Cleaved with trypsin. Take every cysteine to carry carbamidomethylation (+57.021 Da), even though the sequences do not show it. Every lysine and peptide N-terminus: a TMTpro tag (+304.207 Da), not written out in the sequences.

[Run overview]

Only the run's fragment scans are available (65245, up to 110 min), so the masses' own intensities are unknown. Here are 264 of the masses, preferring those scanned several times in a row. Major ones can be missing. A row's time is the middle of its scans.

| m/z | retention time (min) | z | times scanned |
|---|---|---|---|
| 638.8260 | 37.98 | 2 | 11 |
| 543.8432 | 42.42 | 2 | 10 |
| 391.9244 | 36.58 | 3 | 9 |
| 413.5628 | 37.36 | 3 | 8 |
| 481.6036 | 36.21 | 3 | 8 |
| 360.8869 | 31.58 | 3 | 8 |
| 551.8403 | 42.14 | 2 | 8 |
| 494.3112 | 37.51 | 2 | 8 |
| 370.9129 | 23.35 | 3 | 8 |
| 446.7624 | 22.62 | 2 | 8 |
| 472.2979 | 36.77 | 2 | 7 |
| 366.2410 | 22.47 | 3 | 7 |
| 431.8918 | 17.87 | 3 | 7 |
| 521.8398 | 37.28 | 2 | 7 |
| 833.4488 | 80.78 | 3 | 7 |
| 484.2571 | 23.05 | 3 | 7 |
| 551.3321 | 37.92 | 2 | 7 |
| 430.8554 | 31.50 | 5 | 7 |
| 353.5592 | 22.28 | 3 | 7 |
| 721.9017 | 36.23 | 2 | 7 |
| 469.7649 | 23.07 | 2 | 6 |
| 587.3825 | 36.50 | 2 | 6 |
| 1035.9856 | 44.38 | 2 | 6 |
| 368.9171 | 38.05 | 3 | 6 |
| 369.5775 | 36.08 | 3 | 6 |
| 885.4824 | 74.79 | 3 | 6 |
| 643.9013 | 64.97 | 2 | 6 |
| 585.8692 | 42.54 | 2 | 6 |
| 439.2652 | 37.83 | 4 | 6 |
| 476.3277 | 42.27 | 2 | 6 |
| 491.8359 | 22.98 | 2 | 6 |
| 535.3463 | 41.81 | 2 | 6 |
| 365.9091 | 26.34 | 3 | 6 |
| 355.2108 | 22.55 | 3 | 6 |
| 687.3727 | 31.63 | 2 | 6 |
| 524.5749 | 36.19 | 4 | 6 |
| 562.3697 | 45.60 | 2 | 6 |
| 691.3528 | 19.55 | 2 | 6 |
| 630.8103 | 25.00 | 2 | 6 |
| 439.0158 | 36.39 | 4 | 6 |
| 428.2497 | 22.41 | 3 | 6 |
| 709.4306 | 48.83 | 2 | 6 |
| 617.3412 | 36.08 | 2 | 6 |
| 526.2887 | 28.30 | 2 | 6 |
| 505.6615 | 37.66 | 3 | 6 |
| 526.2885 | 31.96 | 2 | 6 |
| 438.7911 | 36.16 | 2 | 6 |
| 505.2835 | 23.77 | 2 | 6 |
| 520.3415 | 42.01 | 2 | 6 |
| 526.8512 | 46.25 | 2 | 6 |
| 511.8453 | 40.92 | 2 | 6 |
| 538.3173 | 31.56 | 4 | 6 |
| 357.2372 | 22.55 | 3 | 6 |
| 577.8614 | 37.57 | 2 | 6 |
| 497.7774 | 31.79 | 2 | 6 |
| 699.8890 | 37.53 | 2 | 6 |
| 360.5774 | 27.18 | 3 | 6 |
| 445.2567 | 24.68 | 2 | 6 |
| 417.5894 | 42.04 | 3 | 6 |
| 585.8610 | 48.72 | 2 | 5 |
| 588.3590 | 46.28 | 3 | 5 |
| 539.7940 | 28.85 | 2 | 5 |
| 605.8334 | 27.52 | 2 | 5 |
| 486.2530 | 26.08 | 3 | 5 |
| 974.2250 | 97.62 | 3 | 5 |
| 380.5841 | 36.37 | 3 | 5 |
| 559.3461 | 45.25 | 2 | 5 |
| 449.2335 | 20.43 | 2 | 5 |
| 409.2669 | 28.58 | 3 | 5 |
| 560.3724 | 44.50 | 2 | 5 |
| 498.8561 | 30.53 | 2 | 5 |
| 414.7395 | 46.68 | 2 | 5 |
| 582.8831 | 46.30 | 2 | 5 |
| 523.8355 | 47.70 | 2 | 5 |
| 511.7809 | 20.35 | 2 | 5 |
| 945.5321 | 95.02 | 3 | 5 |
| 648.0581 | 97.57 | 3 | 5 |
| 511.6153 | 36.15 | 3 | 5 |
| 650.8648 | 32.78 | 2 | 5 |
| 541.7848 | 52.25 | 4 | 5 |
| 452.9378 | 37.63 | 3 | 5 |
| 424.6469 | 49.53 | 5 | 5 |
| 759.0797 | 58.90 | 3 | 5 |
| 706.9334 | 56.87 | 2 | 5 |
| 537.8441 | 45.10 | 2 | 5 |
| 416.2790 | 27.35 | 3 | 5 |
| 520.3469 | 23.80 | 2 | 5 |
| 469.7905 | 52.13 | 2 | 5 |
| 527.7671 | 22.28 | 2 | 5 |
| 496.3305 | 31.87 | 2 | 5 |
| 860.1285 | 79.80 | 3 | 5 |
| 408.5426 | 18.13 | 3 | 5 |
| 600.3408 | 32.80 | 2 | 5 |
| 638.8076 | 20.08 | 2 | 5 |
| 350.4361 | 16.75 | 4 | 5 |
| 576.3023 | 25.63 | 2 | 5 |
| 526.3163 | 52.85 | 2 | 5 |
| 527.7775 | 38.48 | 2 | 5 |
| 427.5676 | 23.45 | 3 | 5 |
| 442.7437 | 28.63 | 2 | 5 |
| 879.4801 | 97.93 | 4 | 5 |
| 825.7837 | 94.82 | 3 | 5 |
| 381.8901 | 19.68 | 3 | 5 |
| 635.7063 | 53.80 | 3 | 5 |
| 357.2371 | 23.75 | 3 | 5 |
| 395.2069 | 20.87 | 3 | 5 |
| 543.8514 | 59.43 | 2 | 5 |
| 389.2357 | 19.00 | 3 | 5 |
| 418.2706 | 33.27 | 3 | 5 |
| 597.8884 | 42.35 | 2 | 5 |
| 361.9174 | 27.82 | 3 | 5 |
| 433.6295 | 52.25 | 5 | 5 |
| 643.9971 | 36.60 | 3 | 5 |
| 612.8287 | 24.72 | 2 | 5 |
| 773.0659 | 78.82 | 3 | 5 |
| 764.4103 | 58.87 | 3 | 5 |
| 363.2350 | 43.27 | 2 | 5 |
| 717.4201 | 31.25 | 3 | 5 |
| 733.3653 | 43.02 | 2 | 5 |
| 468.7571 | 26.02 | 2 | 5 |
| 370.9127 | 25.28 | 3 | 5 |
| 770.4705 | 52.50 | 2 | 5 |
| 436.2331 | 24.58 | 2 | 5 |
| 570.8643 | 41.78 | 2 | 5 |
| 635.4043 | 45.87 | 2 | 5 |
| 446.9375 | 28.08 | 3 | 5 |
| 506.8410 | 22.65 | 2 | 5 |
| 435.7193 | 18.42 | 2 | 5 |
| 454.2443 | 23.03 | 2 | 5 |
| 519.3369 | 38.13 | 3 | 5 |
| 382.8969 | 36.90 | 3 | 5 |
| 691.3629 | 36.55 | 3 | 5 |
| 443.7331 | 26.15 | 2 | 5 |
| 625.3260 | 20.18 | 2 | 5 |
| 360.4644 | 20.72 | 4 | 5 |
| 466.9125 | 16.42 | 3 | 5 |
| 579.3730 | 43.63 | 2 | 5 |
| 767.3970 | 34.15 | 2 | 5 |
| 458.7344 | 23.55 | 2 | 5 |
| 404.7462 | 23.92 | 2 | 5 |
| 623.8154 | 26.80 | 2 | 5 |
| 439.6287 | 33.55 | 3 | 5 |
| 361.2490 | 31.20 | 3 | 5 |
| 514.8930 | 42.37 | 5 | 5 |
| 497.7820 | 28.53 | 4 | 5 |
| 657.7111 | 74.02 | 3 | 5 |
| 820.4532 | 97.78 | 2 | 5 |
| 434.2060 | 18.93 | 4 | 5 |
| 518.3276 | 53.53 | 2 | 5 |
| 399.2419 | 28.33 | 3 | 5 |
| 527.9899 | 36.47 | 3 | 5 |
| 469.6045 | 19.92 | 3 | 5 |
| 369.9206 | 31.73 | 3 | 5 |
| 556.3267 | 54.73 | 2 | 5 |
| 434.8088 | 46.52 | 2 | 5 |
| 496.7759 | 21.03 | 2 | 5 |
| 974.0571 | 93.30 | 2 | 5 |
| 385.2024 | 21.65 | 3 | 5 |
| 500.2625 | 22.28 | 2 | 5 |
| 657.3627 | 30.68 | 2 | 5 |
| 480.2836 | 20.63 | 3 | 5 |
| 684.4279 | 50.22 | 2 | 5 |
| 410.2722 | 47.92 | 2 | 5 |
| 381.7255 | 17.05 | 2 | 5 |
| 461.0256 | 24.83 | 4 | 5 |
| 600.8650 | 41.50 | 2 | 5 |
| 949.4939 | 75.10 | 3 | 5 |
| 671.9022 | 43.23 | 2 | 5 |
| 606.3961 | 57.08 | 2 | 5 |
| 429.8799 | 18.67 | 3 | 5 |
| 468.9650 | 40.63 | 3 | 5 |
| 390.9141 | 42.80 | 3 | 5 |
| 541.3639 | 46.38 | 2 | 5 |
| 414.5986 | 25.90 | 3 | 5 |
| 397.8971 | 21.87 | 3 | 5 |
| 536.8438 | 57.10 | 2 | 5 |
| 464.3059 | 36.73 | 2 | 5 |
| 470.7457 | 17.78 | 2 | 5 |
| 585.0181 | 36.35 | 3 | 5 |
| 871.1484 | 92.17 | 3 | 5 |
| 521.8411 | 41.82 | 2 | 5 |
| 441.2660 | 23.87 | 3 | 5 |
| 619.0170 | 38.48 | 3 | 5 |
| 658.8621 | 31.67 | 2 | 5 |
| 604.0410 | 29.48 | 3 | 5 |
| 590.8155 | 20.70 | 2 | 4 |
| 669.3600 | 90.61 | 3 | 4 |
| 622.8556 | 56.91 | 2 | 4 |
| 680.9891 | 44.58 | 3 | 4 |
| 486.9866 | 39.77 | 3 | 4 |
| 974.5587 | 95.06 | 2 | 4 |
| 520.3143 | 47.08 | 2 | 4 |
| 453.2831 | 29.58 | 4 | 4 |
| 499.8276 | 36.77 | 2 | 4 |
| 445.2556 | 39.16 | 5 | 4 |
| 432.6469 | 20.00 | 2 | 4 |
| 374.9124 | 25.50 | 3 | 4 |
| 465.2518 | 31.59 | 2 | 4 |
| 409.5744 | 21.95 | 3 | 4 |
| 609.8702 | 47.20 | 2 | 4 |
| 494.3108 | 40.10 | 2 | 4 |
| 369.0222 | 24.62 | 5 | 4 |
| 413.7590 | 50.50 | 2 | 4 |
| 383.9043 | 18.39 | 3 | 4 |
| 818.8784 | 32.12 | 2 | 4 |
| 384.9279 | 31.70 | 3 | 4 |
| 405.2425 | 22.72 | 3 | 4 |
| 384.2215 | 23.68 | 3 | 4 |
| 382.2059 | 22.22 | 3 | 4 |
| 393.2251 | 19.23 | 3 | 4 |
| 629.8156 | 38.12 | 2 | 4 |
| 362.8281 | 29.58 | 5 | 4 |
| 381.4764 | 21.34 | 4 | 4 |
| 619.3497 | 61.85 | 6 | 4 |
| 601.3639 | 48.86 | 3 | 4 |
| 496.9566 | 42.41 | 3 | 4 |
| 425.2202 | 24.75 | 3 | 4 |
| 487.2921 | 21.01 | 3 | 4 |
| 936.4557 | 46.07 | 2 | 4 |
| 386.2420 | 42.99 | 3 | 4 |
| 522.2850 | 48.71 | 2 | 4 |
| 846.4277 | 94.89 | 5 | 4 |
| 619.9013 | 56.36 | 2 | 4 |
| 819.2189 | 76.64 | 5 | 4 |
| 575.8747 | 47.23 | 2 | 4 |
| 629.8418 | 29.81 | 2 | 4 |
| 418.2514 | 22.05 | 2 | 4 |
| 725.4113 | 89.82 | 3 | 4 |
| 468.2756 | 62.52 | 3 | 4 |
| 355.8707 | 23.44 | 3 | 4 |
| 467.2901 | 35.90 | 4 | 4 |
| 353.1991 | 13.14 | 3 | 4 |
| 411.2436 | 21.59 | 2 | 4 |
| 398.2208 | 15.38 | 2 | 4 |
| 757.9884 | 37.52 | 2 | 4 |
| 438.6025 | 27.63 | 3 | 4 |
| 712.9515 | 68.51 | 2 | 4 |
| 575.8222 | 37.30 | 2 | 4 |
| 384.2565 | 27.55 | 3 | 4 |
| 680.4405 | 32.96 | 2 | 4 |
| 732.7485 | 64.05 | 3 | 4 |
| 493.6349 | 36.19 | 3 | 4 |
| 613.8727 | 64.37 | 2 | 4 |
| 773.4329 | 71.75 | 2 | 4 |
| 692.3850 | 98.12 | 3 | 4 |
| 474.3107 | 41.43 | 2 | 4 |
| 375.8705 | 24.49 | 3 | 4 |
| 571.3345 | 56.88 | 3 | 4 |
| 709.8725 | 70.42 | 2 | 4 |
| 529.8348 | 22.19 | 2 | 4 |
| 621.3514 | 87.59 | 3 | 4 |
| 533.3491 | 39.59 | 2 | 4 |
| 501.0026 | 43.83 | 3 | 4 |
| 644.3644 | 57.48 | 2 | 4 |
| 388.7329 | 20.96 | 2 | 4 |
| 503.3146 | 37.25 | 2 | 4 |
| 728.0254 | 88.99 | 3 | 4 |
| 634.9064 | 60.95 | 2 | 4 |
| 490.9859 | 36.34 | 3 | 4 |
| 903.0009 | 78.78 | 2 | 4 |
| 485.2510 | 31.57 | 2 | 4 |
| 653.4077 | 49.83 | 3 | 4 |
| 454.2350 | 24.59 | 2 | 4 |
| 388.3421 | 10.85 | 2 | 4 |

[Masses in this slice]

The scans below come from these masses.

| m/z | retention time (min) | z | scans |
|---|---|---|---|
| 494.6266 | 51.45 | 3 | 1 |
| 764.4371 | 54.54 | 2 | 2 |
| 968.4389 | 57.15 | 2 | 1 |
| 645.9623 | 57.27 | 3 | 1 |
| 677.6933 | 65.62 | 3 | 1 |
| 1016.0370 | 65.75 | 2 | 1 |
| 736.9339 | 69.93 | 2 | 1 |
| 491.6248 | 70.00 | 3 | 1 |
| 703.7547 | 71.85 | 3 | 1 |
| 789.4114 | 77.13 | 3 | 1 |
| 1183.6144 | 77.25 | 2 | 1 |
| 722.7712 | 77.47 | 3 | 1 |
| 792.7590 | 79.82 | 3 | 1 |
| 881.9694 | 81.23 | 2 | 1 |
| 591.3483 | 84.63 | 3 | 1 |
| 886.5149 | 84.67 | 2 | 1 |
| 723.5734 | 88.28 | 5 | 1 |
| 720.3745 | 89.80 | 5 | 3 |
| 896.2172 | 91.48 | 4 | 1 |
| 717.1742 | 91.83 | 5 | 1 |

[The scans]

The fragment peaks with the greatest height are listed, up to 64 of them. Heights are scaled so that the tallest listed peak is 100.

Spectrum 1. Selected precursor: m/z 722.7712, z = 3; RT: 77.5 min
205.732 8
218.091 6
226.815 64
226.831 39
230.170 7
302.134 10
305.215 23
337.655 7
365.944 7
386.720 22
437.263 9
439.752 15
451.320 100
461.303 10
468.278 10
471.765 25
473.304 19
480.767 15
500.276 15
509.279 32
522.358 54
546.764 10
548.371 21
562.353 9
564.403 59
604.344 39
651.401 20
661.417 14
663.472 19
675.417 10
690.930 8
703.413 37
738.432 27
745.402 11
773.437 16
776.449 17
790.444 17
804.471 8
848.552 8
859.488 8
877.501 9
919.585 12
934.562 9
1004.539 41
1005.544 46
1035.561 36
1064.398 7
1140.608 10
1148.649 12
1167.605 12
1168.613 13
Suggested sequence: GVTVDTTGLVAGQVLK
Assignment confidence: very strong, 99%
Annotated peaks: {"y1 +K": 451.32, "y2 +L": 564.40, "y3 +V": 663.47, "y5 +GQ": 848.55, "y6 +A": 919.59, "b2 +GV": 461.30, "b3 +T": 562.35, "b4 +V": 661.42, "b5 +D": 776.45, "b6 +T": 877.50, "b8 +TG": 1035.56, "b9 +L": 1148.65, "b6-H2O": 859.49, "intact tag": 305.22}

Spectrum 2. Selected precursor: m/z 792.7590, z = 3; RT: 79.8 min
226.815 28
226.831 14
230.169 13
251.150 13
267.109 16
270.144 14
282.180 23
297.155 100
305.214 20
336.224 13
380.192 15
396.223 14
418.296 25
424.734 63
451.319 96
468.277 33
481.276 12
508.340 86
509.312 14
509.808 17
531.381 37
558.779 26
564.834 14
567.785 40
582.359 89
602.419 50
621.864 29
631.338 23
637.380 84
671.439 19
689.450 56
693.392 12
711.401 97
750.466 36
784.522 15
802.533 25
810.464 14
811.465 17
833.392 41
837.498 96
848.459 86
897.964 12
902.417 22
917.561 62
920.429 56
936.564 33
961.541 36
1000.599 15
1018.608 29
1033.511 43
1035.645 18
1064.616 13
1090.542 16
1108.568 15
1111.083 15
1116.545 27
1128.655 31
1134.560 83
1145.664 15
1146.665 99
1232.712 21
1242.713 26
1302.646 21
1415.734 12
Suggested sequence: YYSDSLTPAILHEMK
Assignment confidence: strong, 90%
Annotated peaks: {"y1 +K": 451.32, "y2 +M": 582.36, "y3 +E": 711.40, "y4 +H": 848.46, "y4++": 424.73, "y5 +L": 961.54, "y5++": 481.28, "y7 +AI": 1145.66, "y8 +P": 1242.71, "y8++": 621.86, "b1 +Y": 468.28, "b2 +Y": 631.34, "b4 +SD": 833.39, "b5 +S": 920.43, "b6 +L": 1033.51, "b7 +T": 1134.56, "b9 +PA": 1302.65, "b10 +I": 1415.73, "b13++ +LHE": 897.96, "y3-H2O": 693.39, "b5-H2O": 902.42, "b7-H2O": 1116.55, "internal-LH": 251.15, "internal-HE": 267.11, "internal-TPA": 270.14, "internal-PAI": 282.18, "internal-LHE": 380.19, "intact tag": 305.21}
Likely also present: LIASLDTQPAQVSIEGK [z=3] - y2 508.34, b2 531.38, b3 602.42, y3 637.38, b4 689.45, y4 750.47, b5 802.53, y5 837.50, b6 917.56, y6 936.56, b7 1018.61, y7 1064.62, b8 1146.67, y9 1232.71

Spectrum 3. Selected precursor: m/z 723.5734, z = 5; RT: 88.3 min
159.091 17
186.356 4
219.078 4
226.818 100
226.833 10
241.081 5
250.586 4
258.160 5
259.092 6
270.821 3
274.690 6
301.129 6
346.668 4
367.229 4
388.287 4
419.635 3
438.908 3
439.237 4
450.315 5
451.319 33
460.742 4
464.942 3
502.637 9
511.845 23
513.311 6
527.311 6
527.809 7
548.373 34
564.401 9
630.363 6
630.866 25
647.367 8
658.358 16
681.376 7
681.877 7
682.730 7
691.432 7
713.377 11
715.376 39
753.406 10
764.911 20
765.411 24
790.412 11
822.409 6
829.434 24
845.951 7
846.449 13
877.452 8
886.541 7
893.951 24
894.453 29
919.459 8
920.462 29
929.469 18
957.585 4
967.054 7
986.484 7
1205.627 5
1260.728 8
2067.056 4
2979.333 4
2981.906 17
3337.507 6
Suggested sequence: HRLDVQFDNVEEAIAM[Oxidation]SAM[Oxidation]YAANHLK
Assignment confidence: very strong, 99%
Annotated peaks: {"y1 +K": 451.32, "y2 +L": 564.40, "y5 +ANH": 886.54, "y6 +A": 957.59, "y10++": 713.38, "y12++ +AM[Oxidation]": 822.41, "b6++": 527.31, "b8++ +FD": 658.36, "b8+++": 439.24, "b9++ +N": 715.38, "b10++ +V": 764.91, "b11++ +E": 829.43, "b12++ +E": 893.95, "b13++ +A": 929.47, "y10-CH4SO++": 681.38, "y12-CH4SO++": 790.41, "b13-H2O++": 920.46, "b6++ iso1": 527.81, "y10-CH4SO++ iso1": 681.88, "b10++ iso1": 765.41, "b12++ iso1": 894.45}

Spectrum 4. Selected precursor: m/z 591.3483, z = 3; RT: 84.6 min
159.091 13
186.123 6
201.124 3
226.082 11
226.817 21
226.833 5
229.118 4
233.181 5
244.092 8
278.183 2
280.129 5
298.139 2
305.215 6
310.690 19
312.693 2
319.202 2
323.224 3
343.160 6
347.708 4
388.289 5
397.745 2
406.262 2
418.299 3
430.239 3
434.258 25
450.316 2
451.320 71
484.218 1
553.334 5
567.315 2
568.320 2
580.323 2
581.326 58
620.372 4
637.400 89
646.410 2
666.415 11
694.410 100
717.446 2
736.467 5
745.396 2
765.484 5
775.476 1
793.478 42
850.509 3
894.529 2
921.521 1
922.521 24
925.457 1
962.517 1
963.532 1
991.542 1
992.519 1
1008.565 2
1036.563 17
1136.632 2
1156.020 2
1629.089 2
Suggested sequence: EFLVENVWK
Assignment confidence: very strong, 99%
Annotated peaks: {"y1 +K": 451.32, "y2 +W": 637.40, "y2++": 319.20, "y3 +V": 736.47, "y4 +N": 850.51, "b1 +E": 434.26, "b2 +F": 581.33, "b3 +L": 694.41, "b4 +V": 793.48, "b5 +E": 922.52, "b6 +N": 1036.56, "y2-NH3": 620.37, "y2-NH3++": 310.69, "a1": 406.26, "a2": 553.33, "a3": 666.42, "a4": 765.48, "a5": 894.53, "a6": 1008.57, "internal-VE-CO": 201.12, "internal-EN-H2O": 226.08, "internal-VE": 229.12, "internal-EN": 244.09, "internal-VEN": 343.16, "imm(W)": 159.09, "intact tag": 305.22}

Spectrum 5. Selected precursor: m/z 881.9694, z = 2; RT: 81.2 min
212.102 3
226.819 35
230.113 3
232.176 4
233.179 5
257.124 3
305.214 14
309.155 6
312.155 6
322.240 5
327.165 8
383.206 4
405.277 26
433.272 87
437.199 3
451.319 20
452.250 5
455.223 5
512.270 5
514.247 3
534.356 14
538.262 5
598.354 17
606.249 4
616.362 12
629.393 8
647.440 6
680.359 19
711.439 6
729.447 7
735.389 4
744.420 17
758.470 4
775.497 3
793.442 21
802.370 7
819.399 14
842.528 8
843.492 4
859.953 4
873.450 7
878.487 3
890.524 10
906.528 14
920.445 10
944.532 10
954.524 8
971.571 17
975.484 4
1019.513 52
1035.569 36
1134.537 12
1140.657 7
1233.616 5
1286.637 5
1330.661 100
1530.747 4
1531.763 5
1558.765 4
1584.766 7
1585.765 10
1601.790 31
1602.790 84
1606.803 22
Suggested sequence: QPVDVTPVWMMR
Assignment confidence: very strong, 99%
Annotated peaks: {"y3 +MMR": 437.20, "y6 +PVW": 819.40, "y7 +T": 920.45, "y8 +V": 1019.51, "y9 +D": 1134.54, "y10 +V": 1233.62, "y11 +P": 1330.66, "b1 +Q": 433.27, "b3 +PV": 629.39, "b4 +D": 744.42, "b5 +V": 843.49, "b6 +T": 944.53, "b8 +PV": 1140.66, "y4-NH3": 606.25, "y6-NH3": 802.37, "a1": 405.28, "p-NH3++": 873.45, "internal-PVD": 312.16, "internal-PVW": 383.21, "internal-PVDVT": 512.27, "internal-PVWM": 514.25, "intact tag": 305.21}
Likely also present: M[Oxidation]LDILEPTQQTVDQLM[Oxidation]K [z=3] - y1 451.32, y2 598.35, b3 680.36, y3 711.44, b4 793.44, b5 906.53, y5 954.52, b6 1035.57

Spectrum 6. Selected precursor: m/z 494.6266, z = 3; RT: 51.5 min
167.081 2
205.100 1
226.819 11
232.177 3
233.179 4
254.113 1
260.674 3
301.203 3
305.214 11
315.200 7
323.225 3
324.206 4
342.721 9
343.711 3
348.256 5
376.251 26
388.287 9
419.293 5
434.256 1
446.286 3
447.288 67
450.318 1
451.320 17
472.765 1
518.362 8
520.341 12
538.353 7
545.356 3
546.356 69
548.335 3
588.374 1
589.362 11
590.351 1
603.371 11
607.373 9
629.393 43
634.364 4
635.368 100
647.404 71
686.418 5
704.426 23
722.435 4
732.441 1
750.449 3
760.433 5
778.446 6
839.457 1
Suggested sequence: AAVTMPS[Dehydrated]SK
Assignment confidence: moderate, 70%
Other contenders: AAVTMPSS[Dehydrated]K - very weak, 20%
Annotated peaks (best match): {"y1 +K": 451.32, "y2 +S": 538.35, "y3 +S[Dehydrated]": 607.37, "y4 +P": 704.43, "b1 +A": 376.25, "b2 +A": 447.29, "b3 +V": 546.36, "b4 +T": 647.40, "b5 +M": 778.45, "y2-H2O": 520.34, "y2-H2O++": 260.67, "y3-H2O": 589.36, "y3-NH3": 590.35, "y4-H2O": 686.42, "y4-H2O++": 343.71, "b4-H2O": 629.39, "b5-H2O": 760.43, "a1": 348.26, "a2": 419.29, "a3": 518.36, "a5": 750.45, "internal-PS[Dehydrated]": 167.08, "internal-PS[Dehydrated]S": 254.11, "intact tag": 305.21}

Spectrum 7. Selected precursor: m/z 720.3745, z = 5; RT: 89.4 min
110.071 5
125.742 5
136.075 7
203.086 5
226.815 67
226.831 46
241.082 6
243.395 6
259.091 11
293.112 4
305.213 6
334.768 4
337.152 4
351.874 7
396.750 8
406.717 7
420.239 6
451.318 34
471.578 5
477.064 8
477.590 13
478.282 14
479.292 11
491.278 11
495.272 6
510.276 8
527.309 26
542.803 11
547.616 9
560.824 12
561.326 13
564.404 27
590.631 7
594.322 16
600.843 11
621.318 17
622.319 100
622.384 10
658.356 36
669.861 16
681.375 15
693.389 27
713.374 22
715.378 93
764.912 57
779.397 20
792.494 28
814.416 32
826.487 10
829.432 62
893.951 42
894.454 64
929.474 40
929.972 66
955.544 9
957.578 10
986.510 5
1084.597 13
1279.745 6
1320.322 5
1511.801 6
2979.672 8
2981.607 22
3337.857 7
Against scan 3, this peptide measures about 15.99 Da lighter. The peaks in common include scan 3's b10++, b11++, b12++, b13++, y1, y2, y6 and y10++. Shifted by that mass, divided by the ion's charge: that scan's y12++ to 814.42.
Suggested sequence: HRLDVQFDNVEEAIAMSAM[Oxidation]YAANHLK
Assignment confidence: strong, 90%
Other contenders: HRLDVQFDNVEEAIAM[Oxidation]SAMYAANHLK - very weak, 5%
Annotated peaks (best match): {"y1 +K": 451.32, "y2 +L": 564.40, "y6": 957.58, "y6++": 479.29, "y7++ +Y": 560.82, "y9++ +AM[Oxidation]": 669.86, "y10++ +S": 713.37, "y12++ +AM": 814.42, "b4": 826.49, "b6++ +VQ": 527.31, "b6+++": 351.87, "b7++ +F": 600.84, "b8++ +D": 658.36, "b9++ +N": 715.38, "b10++ +V": 764.91, "b10+++": 510.28, "b11++ +E": 829.43, "b12++ +E": 893.95, "b13++ +A": 929.47, "y10-CH4SO++": 681.38, "b10-NH3": 1511.80, "internal-AM": 203.09, "internal-EE-H2O": 241.08, "internal-EE": 259.09, "imm(H)": 110.07, "imm(Y)": 136.08, "intact tag": 305.21, "y7++ iso1": 561.33, "b12++ iso1": 894.45, "b13++ iso1": 929.97}

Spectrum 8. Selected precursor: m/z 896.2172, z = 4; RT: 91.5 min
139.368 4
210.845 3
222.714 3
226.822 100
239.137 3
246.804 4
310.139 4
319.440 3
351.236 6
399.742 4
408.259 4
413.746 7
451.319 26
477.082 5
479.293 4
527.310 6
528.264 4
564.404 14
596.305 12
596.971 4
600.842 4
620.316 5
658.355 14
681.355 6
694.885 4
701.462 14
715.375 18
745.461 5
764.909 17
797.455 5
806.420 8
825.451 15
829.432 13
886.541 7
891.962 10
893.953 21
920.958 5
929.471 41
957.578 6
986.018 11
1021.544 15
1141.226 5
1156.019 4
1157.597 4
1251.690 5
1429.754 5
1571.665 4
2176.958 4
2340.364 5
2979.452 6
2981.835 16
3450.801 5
Relative to scan 7, the neutral mass is about 16.00 Da lighter. Recurring here: that scan's b10++, b11++, b12++, b13++, y1, y2, y6 and y6++. Shifted by that mass, divided by the ion's charge: scan 7's y12++ to 806.42.
Suggested sequence: HRLDVQFDNVEEAIAMSAMYAANHLK
Assignment confidence: very strong, 99%
Annotated peaks: {"y1 +K": 451.32, "y2 +L": 564.40, "y3 +H": 701.46, "y3++": 351.24, "y4++ +N": 408.26, "y5 +A": 886.54, "y6 +A": 957.58, "y6++": 479.29, "y8 +MY": 1251.69, "y12++": 806.42, "b4++": 413.75, "b6++ +VQ": 527.31, "b7++ +F": 600.84, "b8++ +D": 658.36, "b9 +N": 1429.75, "b9++": 715.38, "b10++ +V": 764.91, "b11++ +E": 829.43, "b12++ +E": 893.95, "b12+++": 596.31, "b13++ +A": 929.47, "b14++ +I": 986.02, "b15++ +A": 1021.54, "b15+++": 681.36, "y4-NH3++": 399.74, "b13-NH3++": 920.96, "p-NH3++++": 891.96}

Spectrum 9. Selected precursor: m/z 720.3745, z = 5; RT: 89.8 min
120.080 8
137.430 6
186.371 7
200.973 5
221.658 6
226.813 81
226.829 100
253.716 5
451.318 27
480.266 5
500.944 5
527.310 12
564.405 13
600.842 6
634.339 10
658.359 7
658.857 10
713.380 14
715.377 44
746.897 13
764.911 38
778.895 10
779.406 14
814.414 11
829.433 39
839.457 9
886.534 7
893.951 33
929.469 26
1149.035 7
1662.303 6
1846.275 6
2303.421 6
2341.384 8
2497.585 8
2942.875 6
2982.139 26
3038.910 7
The same precursor as scan 7 and at about the same time. The peaks in common include that scan's b10++, b11++, b12++, b13++, y1, y2, y10++ and y12++.
Suggested sequence: HRLDVQFDNVEEAIAMSAM[Oxidation]YAANHLK
Assignment confidence: strong, 85%
Other contenders: HRLDVQFDNVEEAIAM[Oxidation]SAMYAANHLK - very weak, 15%
Annotated peaks (best match): {"y1 +K": 451.32, "y2 +L": 564.41, "y5 +ANH": 886.53, "y8++ +M[Oxidation]YA": 634.34, "y10++ +SA": 713.38, "y11++ +M": 778.90, "y12++ +A": 814.41, "b6++": 527.31, "b7++ +F": 600.84, "b8++ +D": 658.36, "b9++ +N": 715.38, "b10++ +V": 764.91, "b11++ +E": 829.43, "b12++ +E": 893.95, "b13++ +A": 929.47, "y11-CH4SO++": 746.90, "imm(F)": 120.08, "b8++ iso1": 658.86}

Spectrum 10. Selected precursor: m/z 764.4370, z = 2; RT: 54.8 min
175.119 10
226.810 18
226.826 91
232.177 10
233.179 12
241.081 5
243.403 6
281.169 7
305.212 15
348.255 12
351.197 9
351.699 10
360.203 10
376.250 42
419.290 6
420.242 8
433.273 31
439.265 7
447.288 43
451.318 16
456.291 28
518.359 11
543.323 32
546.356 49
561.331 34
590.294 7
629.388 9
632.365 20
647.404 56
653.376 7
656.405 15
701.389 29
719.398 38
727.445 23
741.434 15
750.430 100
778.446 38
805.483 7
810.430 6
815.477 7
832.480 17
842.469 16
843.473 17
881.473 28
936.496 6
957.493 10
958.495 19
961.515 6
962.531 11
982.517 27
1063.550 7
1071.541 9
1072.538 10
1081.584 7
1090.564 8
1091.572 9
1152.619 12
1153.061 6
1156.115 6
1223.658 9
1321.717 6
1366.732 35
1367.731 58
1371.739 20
Suggested sequence: AAVTMPSS[Formyl]K
Assignment confidence: moderate, 80%
Other contenders: AAVTMPS[Formyl]SK - very weak, 10%
Annotated peaks (best match): {"y1 +K": 451.32, "y3 +SS[Formyl]": 653.38, "y4 +P": 750.43, "y5 +M": 881.47, "y6 +T": 982.52, "y7 +V": 1081.58, "y8 +A": 1152.62, "b1 +A": 376.25, "b2 +A": 447.29, "b3 +V": 546.36, "b4 +T": 647.40, "b5 +M": 778.45, "b7 +PS": 962.53, "b4-H2O": 629.39, "a1": 348.26, "a2": 419.29, "a3": 518.36, "intact tag": 305.21}

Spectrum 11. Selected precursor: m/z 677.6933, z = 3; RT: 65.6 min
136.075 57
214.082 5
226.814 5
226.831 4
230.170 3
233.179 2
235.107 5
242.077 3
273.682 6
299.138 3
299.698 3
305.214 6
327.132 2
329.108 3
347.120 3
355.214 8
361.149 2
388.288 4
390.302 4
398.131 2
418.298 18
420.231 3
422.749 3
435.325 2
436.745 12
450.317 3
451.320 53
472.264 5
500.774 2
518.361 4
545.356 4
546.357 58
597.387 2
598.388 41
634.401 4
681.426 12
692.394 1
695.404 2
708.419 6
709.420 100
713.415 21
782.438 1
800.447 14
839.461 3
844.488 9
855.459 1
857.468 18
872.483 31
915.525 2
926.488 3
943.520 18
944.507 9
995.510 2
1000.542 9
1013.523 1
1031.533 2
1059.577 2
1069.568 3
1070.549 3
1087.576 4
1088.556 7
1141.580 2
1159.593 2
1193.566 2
Suggested sequence: LQYYAGSSGSDFK
Assignment confidence: very strong, 99%
Annotated peaks: {"y1 +K": 451.32, "y2 +F": 598.39, "y2++": 299.70, "y3 +D": 713.42, "y4 +S": 800.45, "y5 +G": 857.47, "y6 +S": 944.51, "y7 +S": 1031.53, "y8 +G": 1088.56, "y9 +A": 1159.59, "b1 +L": 418.30, "b2 +Q": 546.36, "b3 +Y": 709.42, "b4 +Y": 872.48, "b5 +A": 943.52, "b6 +G": 1000.54, "b7 +S": 1087.58, "y3-H2O": 695.40, "y4-H2O": 782.44, "y5-H2O": 839.46, "y5-H2O++": 420.23, "y7-H2O": 1013.52, "y9-H2O": 1141.58, "b3-NH3": 692.39, "b4-NH3": 855.46, "b5-NH3": 926.49, "b7-H2O": 1069.57, "b7-NH3": 1070.55, "a1": 390.30, "a2": 518.36, "a3": 681.43, "a4": 844.49, "a5": 915.53, "a7": 1059.58, "internal-YA": 235.11, "internal-YY-CO": 299.14, "internal-YY": 327.13, "internal-SGSD": 347.12, "imm(Y)": 136.08, "intact tag": 305.21}

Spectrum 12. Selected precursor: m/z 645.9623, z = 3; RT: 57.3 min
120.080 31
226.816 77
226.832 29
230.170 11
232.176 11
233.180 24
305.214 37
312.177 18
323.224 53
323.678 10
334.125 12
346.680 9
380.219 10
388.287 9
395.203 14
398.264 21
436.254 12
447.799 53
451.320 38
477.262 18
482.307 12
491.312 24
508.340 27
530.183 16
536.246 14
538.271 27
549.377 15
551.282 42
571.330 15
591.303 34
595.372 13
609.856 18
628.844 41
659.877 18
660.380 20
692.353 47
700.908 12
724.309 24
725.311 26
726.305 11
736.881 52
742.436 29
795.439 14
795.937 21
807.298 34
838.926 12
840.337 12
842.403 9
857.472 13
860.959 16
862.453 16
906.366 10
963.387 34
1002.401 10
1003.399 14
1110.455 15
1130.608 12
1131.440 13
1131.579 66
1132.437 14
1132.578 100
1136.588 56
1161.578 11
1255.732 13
Suggested sequence: DGNTIEYDGMTMER
Assignment confidence: strong, 90%
Annotated peaks: {"y4": 536.25, "y6 +GM": 724.31, "y8 +YD": 1002.40, "y9 +E": 1131.44, "b2 +DG": 477.26, "b3 +N": 591.30, "b4 +T": 692.35, "intact tag": 305.21, "y9 iso1": 1132.44}

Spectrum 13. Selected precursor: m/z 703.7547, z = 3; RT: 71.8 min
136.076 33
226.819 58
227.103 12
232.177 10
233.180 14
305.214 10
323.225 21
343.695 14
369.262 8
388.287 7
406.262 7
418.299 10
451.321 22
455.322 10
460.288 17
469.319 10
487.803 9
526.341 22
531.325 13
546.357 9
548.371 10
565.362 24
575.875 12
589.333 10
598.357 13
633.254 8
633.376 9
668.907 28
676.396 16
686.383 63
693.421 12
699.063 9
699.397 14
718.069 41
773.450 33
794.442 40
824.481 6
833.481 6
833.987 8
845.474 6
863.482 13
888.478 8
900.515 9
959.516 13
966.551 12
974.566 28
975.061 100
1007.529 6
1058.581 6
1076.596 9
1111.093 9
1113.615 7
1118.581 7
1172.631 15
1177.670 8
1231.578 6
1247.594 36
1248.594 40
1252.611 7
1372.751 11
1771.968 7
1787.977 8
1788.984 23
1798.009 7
Suggested sequence: KTVNVADIESVVAR
Assignment confidence: very strong, 99%
Annotated peaks: {"y5": 531.33, "y7 +IE": 773.45, "y8 +D": 888.48, "y9 +A": 959.52, "y10 +V": 1058.58, "y11 +N": 1172.63, "y13 +TV": 1372.75, "b1++ +K": 369.26, "b3++ +TV": 469.32, "b4++ +N": 526.34, "b5++ +V": 575.88, "b7++ +AD": 668.91, "b10++ +IES": 833.48, "b10-H2O++": 824.48, "intact tag": 305.21, "b10++ iso1": 833.99}

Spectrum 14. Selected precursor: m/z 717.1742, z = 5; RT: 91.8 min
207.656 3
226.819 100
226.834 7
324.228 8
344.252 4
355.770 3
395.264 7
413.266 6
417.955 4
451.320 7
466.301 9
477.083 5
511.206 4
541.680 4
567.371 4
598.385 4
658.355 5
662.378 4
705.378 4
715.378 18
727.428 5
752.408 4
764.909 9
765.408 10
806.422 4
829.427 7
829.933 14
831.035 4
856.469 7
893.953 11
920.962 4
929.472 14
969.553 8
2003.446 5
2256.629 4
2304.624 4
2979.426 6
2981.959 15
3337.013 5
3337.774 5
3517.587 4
Same neutral mass as scan 8, at another charge and at about the same time. Recurring here: that scan's b8++, b9++, b10++, b11++, b12++, b13++, y1 and y12++.
Suggested sequence: HRLDVQFDNVEEAIAMSAMYAANHLK
Assignment confidence: strong, 90%
Annotated peaks: {"y1 +K": 451.32, "y10++": 705.38, "y12++ +AM": 806.42, "b8++": 658.36, "b9++ +N": 715.38, "b10++ +V": 764.91, "b11++ +E": 829.43, "b12++ +E": 893.95, "b13++ +A": 929.47, "b13-NH3++": 920.96, "b10++ iso1": 765.41}

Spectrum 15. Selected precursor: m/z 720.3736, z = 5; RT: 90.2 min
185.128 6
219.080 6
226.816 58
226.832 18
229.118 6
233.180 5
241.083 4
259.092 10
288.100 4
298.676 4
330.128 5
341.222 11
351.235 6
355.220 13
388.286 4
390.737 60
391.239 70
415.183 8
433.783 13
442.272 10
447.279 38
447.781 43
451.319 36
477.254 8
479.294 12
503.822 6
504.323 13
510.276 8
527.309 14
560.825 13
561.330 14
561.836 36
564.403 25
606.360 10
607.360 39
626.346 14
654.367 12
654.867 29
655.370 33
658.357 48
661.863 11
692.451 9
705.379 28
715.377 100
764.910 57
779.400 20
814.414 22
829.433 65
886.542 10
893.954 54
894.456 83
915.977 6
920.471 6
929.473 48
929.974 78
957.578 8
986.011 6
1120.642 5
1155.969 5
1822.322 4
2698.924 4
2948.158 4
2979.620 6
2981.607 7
The same precursor as scan 7. A modification may sit on another residue here, which would move the fragments between the two sites. Recurring here: that scan's b12++, b13++, y1, y2, y6, y6++, y7++ and y12++.
Suggested sequence: HRLDVQFDNVEEAIAM[Oxidation]SAMYAANHLK
Assignment confidence: very strong, 98%
Annotated peaks: {"y1 +K": 451.32, "y2 +L": 564.40, "y3++ +H": 351.24, "y5 +AN": 886.54, "y6 +A": 957.58, "y6++": 479.29, "y7 +Y": 1120.64, "y7++": 560.83, "y8++ +M": 626.35, "y9++ +A": 661.86, "y10++ +S": 705.38, "y12++ +AM[Oxidation]": 814.41, "b1 +H": 442.27, "b6++": 527.31, "b8++ +FD": 658.36, "b9++ +N": 715.38, "b9+++": 477.25, "b10++ +V": 764.91, "b10+++": 510.28, "b11++ +E": 829.43, "b12++ +E": 893.95, "b13++ +A": 929.47, "b14++ +I": 986.01, "b13-H2O++": 920.47, "internal-AI": 185.13, "internal-AM[Oxidation]": 219.08, "internal-LD": 229.12, "internal-EE-H2O": 241.08, "internal-EE": 259.09, "internal-EEA": 330.13, "y7++ iso1": 561.33, "b12++ iso1": 894.46, "b13++ iso1": 929.97}

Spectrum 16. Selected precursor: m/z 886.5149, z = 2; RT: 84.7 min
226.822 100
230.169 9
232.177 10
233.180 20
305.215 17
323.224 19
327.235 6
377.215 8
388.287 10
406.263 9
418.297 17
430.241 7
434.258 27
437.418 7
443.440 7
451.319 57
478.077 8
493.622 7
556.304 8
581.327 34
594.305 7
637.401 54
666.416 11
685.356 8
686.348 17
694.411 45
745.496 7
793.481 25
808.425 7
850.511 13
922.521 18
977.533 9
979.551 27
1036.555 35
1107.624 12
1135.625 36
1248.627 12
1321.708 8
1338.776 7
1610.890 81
Same neutral mass as scan 4, in a different charge state and at about the same time. The peaks in common include scan 4's b2, b3, b4, b5, b6, y1, y2 and y4.
Suggested sequence: EFLVENVWK
Assignment confidence: very strong, 99%
Annotated peaks: {"y1 +K": 451.32, "y2 +W": 637.40, "y4 +NV": 850.51, "y5 +E": 979.55, "y8 +FLV": 1338.78, "b1 +E": 434.26, "b2 +F": 581.33, "b3 +L": 694.41, "b4 +V": 793.48, "b5 +E": 922.52, "b6 +N": 1036.56, "b7 +V": 1135.63, "b8 +W": 1321.71, "a1": 406.26, "a3": 666.42, "intact tag": 305.22}

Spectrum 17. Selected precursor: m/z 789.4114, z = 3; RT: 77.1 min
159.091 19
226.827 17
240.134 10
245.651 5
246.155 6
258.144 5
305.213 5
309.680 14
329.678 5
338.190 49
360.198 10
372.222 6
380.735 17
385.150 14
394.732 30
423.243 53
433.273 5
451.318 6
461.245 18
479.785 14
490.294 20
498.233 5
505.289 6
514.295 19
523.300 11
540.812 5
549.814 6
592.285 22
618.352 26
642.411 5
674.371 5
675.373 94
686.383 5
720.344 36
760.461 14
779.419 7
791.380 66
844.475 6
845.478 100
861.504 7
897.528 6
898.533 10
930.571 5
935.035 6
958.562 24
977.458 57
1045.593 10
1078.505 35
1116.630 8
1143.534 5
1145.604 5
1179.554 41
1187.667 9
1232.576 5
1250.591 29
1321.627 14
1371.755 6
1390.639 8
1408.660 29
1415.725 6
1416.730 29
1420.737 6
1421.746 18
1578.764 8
Suggested sequence: GQQGIGISAATTWAQMTNAR
Assignment confidence: very strong, 99%
Annotated peaks: {"y2 +AR": 246.16, "y3 +N": 360.20, "y4 +T": 461.25, "y5 +M": 592.29, "y6 +Q": 720.34, "y7 +A": 791.38, "y8 +W": 977.46, "y9 +T": 1078.51, "y10 +T": 1179.55, "y11 +A": 1250.59, "y12 +A": 1321.63, "y13 +S": 1408.66, "y15 +GI": 1578.76, "b2 +GQ": 490.29, "b3 +Q": 618.35, "b4 +G": 675.37, "b6 +IG": 845.48, "b7 +I": 958.56, "b8 +S": 1045.59, "b9 +A": 1116.63, "b10 +A": 1187.67, "y11-H2O": 1232.58, "y13-H2O": 1390.64, "b12-H2O": 1371.76, "a7": 930.57, "internal-GIS-H2O": 240.13, "internal-GIS": 258.14, "imm(W)": 159.09, "intact tag": 305.21}

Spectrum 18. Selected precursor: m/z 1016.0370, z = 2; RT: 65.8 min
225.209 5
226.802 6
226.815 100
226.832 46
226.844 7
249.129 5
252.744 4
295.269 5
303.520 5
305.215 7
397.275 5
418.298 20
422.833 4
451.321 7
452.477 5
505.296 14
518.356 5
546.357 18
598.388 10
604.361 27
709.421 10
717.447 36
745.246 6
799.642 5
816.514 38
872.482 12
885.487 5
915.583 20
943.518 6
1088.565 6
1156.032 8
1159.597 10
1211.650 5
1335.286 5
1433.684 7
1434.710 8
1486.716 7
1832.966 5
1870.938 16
The same neutral mass as scan 11, in a different charge state and at about the same time. Recurring here: scan 11's b2, b3, b4, b5, y1, y2, y8 and y9.
Suggested sequence: LQYYAGSSGSDFK
Assignment confidence: very strong, 99%
Annotated peaks: {"y1 +K": 451.32, "y2 +F": 598.39, "y8": 1088.57, "y9 +A": 1159.60, "b1 +L": 418.30, "b2 +Q": 546.36, "b3 +Y": 709.42, "b4 +Y": 872.48, "b5 +A": 943.52, "b11": 1433.68, "a2": 518.36, "intact tag": 305.22}

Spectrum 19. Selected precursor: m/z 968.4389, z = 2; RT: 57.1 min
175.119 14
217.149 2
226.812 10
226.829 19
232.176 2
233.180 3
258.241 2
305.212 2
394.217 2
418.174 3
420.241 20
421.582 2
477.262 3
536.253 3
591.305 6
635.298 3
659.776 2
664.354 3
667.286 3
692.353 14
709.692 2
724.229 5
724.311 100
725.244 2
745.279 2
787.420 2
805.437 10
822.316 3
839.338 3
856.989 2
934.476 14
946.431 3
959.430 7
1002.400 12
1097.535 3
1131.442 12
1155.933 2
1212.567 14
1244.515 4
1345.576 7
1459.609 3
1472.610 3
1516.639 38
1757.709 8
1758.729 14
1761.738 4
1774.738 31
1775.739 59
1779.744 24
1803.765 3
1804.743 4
The same neutral mass as scan 12, in a different charge state and at about the same time. Shared peaks include that scan's b2, b3, b4, y4, y6, y8 and y9.
Suggested sequence: DGNTIEYDGMTMER
Assignment confidence: very strong, 99%
Annotated peaks: {"y1 +R": 175.12, "y4 +TME": 536.25, "y5 +M": 667.29, "y6 +G": 724.31, "y7 +D": 839.34, "y8 +Y": 1002.40, "y9 +E": 1131.44, "y10 +I": 1244.52, "y11 +T": 1345.58, "y12 +N": 1459.61, "y13 +G": 1516.64, "b1 +D": 420.24, "b2 +G": 477.26, "b3 +N": 591.31, "b4 +T": 692.35, "b5 +I": 805.44, "b6 +E": 934.48, "b7 +Y": 1097.54, "b8 +D": 1212.57, "y3-NH3": 418.17, "y7-NH3": 822.32, "b5-H2O": 787.42, "a4": 664.35, "p-H2O++": 959.43, "intact tag": 305.21}

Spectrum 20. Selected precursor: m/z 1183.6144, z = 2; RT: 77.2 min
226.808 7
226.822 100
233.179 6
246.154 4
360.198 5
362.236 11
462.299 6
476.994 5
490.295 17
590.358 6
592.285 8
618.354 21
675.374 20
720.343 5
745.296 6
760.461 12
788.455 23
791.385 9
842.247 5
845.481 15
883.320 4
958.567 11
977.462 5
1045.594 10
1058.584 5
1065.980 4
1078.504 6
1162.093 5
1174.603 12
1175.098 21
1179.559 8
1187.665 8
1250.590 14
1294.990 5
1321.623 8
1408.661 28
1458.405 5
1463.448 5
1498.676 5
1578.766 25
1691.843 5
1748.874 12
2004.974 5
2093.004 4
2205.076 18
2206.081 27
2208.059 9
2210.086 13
The same neutral mass as scan 17, at another charge and at about the same time. The peaks in common include that scan's y7, y8, y9, y10, y11, y12, y13 and y15.
Suggested sequence: GQQGIGISAATTWAQMTNAR
Assignment confidence: very strong, 99%
Annotated peaks: {"y2 +AR": 246.15, "y3 +N": 360.20, "y5 +MT": 592.29, "y6 +Q": 720.34, "y7 +A": 791.39, "y8 +W": 977.46, "y9 +T": 1078.50, "y10 +T": 1179.56, "y11 +A": 1250.59, "y12 +A": 1321.62, "y13 +S": 1408.66, "y15 +GI": 1578.77, "y16 +I": 1691.84, "y17 +G": 1748.87, "y19 +QQ": 2004.97, "b1 +G": 362.24, "b2 +Q": 490.30, "b3 +Q": 618.35, "b4 +G": 675.37, "b5 +I": 788.46, "b6 +G": 845.48, "b7 +I": 958.57, "b8 +S": 1045.59, "b10 +AA": 1187.67, "a2": 462.30, "a3": 590.36, "a5": 760.46, "p-H2O++": 1174.60, "p-NH3++": 1175.10}

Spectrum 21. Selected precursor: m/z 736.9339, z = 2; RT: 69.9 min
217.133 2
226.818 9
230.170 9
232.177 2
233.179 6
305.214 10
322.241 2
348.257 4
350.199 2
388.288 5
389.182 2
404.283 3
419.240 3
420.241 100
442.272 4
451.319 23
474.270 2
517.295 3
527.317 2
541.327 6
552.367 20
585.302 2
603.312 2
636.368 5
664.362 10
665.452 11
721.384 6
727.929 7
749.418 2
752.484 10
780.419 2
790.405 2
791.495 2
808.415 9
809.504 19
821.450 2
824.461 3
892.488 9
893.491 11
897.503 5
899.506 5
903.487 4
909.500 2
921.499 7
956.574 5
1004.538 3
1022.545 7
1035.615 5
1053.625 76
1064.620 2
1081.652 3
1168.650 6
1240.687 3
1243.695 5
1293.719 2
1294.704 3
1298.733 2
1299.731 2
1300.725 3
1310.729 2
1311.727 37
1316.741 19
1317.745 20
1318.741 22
Suggested sequence: DPFGSLTK
Assignment confidence: very strong, 99%
Annotated peaks: {"y1 +K": 451.32, "y2 +T": 552.37, "y3 +L": 665.45, "y4 +S": 752.48, "y5 +G": 809.50, "y6 +F": 956.57, "y7 +P": 1053.63, "y7++": 527.32, "b1 +D": 420.24, "b2 +P": 517.30, "b3 +F": 664.36, "b4 +G": 721.38, "b5 +S": 808.42, "b6 +L": 921.50, "b7 +T": 1022.55, "y5-H2O": 791.50, "y7-H2O": 1035.62, "b5-H2O": 790.41, "b6-H2O": 903.49, "b7-H2O": 1004.54, "a3": 636.37, "a5": 780.42, "p-H2O++": 727.93, "internal-PFGS": 389.18, "internal-PFGSLT": 603.31, "intact tag": 305.21}

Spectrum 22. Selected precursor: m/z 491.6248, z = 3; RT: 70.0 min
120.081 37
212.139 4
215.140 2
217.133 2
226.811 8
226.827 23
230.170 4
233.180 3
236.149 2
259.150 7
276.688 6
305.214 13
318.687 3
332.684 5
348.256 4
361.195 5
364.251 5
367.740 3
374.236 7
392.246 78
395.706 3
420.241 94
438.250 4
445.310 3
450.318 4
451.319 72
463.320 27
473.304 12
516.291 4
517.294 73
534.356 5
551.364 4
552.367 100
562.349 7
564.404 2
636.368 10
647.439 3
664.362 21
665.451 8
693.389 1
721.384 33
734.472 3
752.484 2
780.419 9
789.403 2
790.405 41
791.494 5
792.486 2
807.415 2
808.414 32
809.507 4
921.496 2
The same neutral mass as scan 21, in a different charge state and at about the same time. The peaks in common include that scan's b4, b5, b6, y1, y2, y3, y4 and y5.
Suggested sequence: DPFGSLTK
Assignment confidence: very strong, 99%
Annotated peaks: {"y1 +K": 451.32, "y2 +T": 552.37, "y2++": 276.69, "y3 +L": 665.45, "y4 +S": 752.48, "y5 +G": 809.51, "b1 +D": 420.24, "b2 +P": 517.29, "b3 +F": 664.36, "b4 +G": 721.38, "b5 +S": 808.41, "b6 +L": 921.50, "y2-H2O": 534.36, "y3-H2O": 647.44, "y4-H2O": 734.47, "y4-H2O++": 367.74, "y5-H2O": 791.49, "b5-H2O": 790.41, "a1": 392.25, "a3": 636.37, "a4": 693.39, "a5": 780.42, "internal-LT": 215.14, "imm(F)": 120.08, "intact tag": 305.21}

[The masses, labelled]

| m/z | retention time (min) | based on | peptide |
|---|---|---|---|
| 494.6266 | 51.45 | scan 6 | AAVTMPS[Dehydrated]SK (site uncertain) |
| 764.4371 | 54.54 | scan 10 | AAVTMPSS[Formyl]K (site uncertain) |
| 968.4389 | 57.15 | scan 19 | DGNTIEYDGMTMER |
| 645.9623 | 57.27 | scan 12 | DGNTIEYDGMTMER |
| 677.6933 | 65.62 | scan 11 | LQYYAGSSGSDFK |
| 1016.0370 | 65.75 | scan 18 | LQYYAGSSGSDFK |
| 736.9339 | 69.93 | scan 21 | DPFGSLTK |
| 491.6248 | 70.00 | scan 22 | DPFGSLTK |
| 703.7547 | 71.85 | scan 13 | KTVNVADIESVVAR |
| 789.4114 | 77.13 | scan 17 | GQQGIGISAATTWAQMTNAR |
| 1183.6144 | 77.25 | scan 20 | GQQGIGISAATTWAQMTNAR |
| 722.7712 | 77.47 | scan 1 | GVTVDTTGLVAGQVLK |
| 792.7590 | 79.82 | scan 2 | YYSDSLTPAILHEMK |
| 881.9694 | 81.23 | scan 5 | QPVDVTPVWMMR |
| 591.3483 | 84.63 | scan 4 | EFLVENVWK |
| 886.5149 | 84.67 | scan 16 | EFLVENVWK |
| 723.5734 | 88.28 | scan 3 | HRLDVQFDNVEEAIAM[Oxidation]SAM[Oxidation]YAANHLK |
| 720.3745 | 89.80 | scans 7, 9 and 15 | HRLDVQFDNVEEAIAM[Oxidation]SAMYAANHLK |
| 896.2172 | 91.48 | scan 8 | HRLDVQFDNVEEAIAMSAMYAANHLK |
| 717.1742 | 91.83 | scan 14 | HRLDVQFDNVEEAIAMSAMYAANHLK |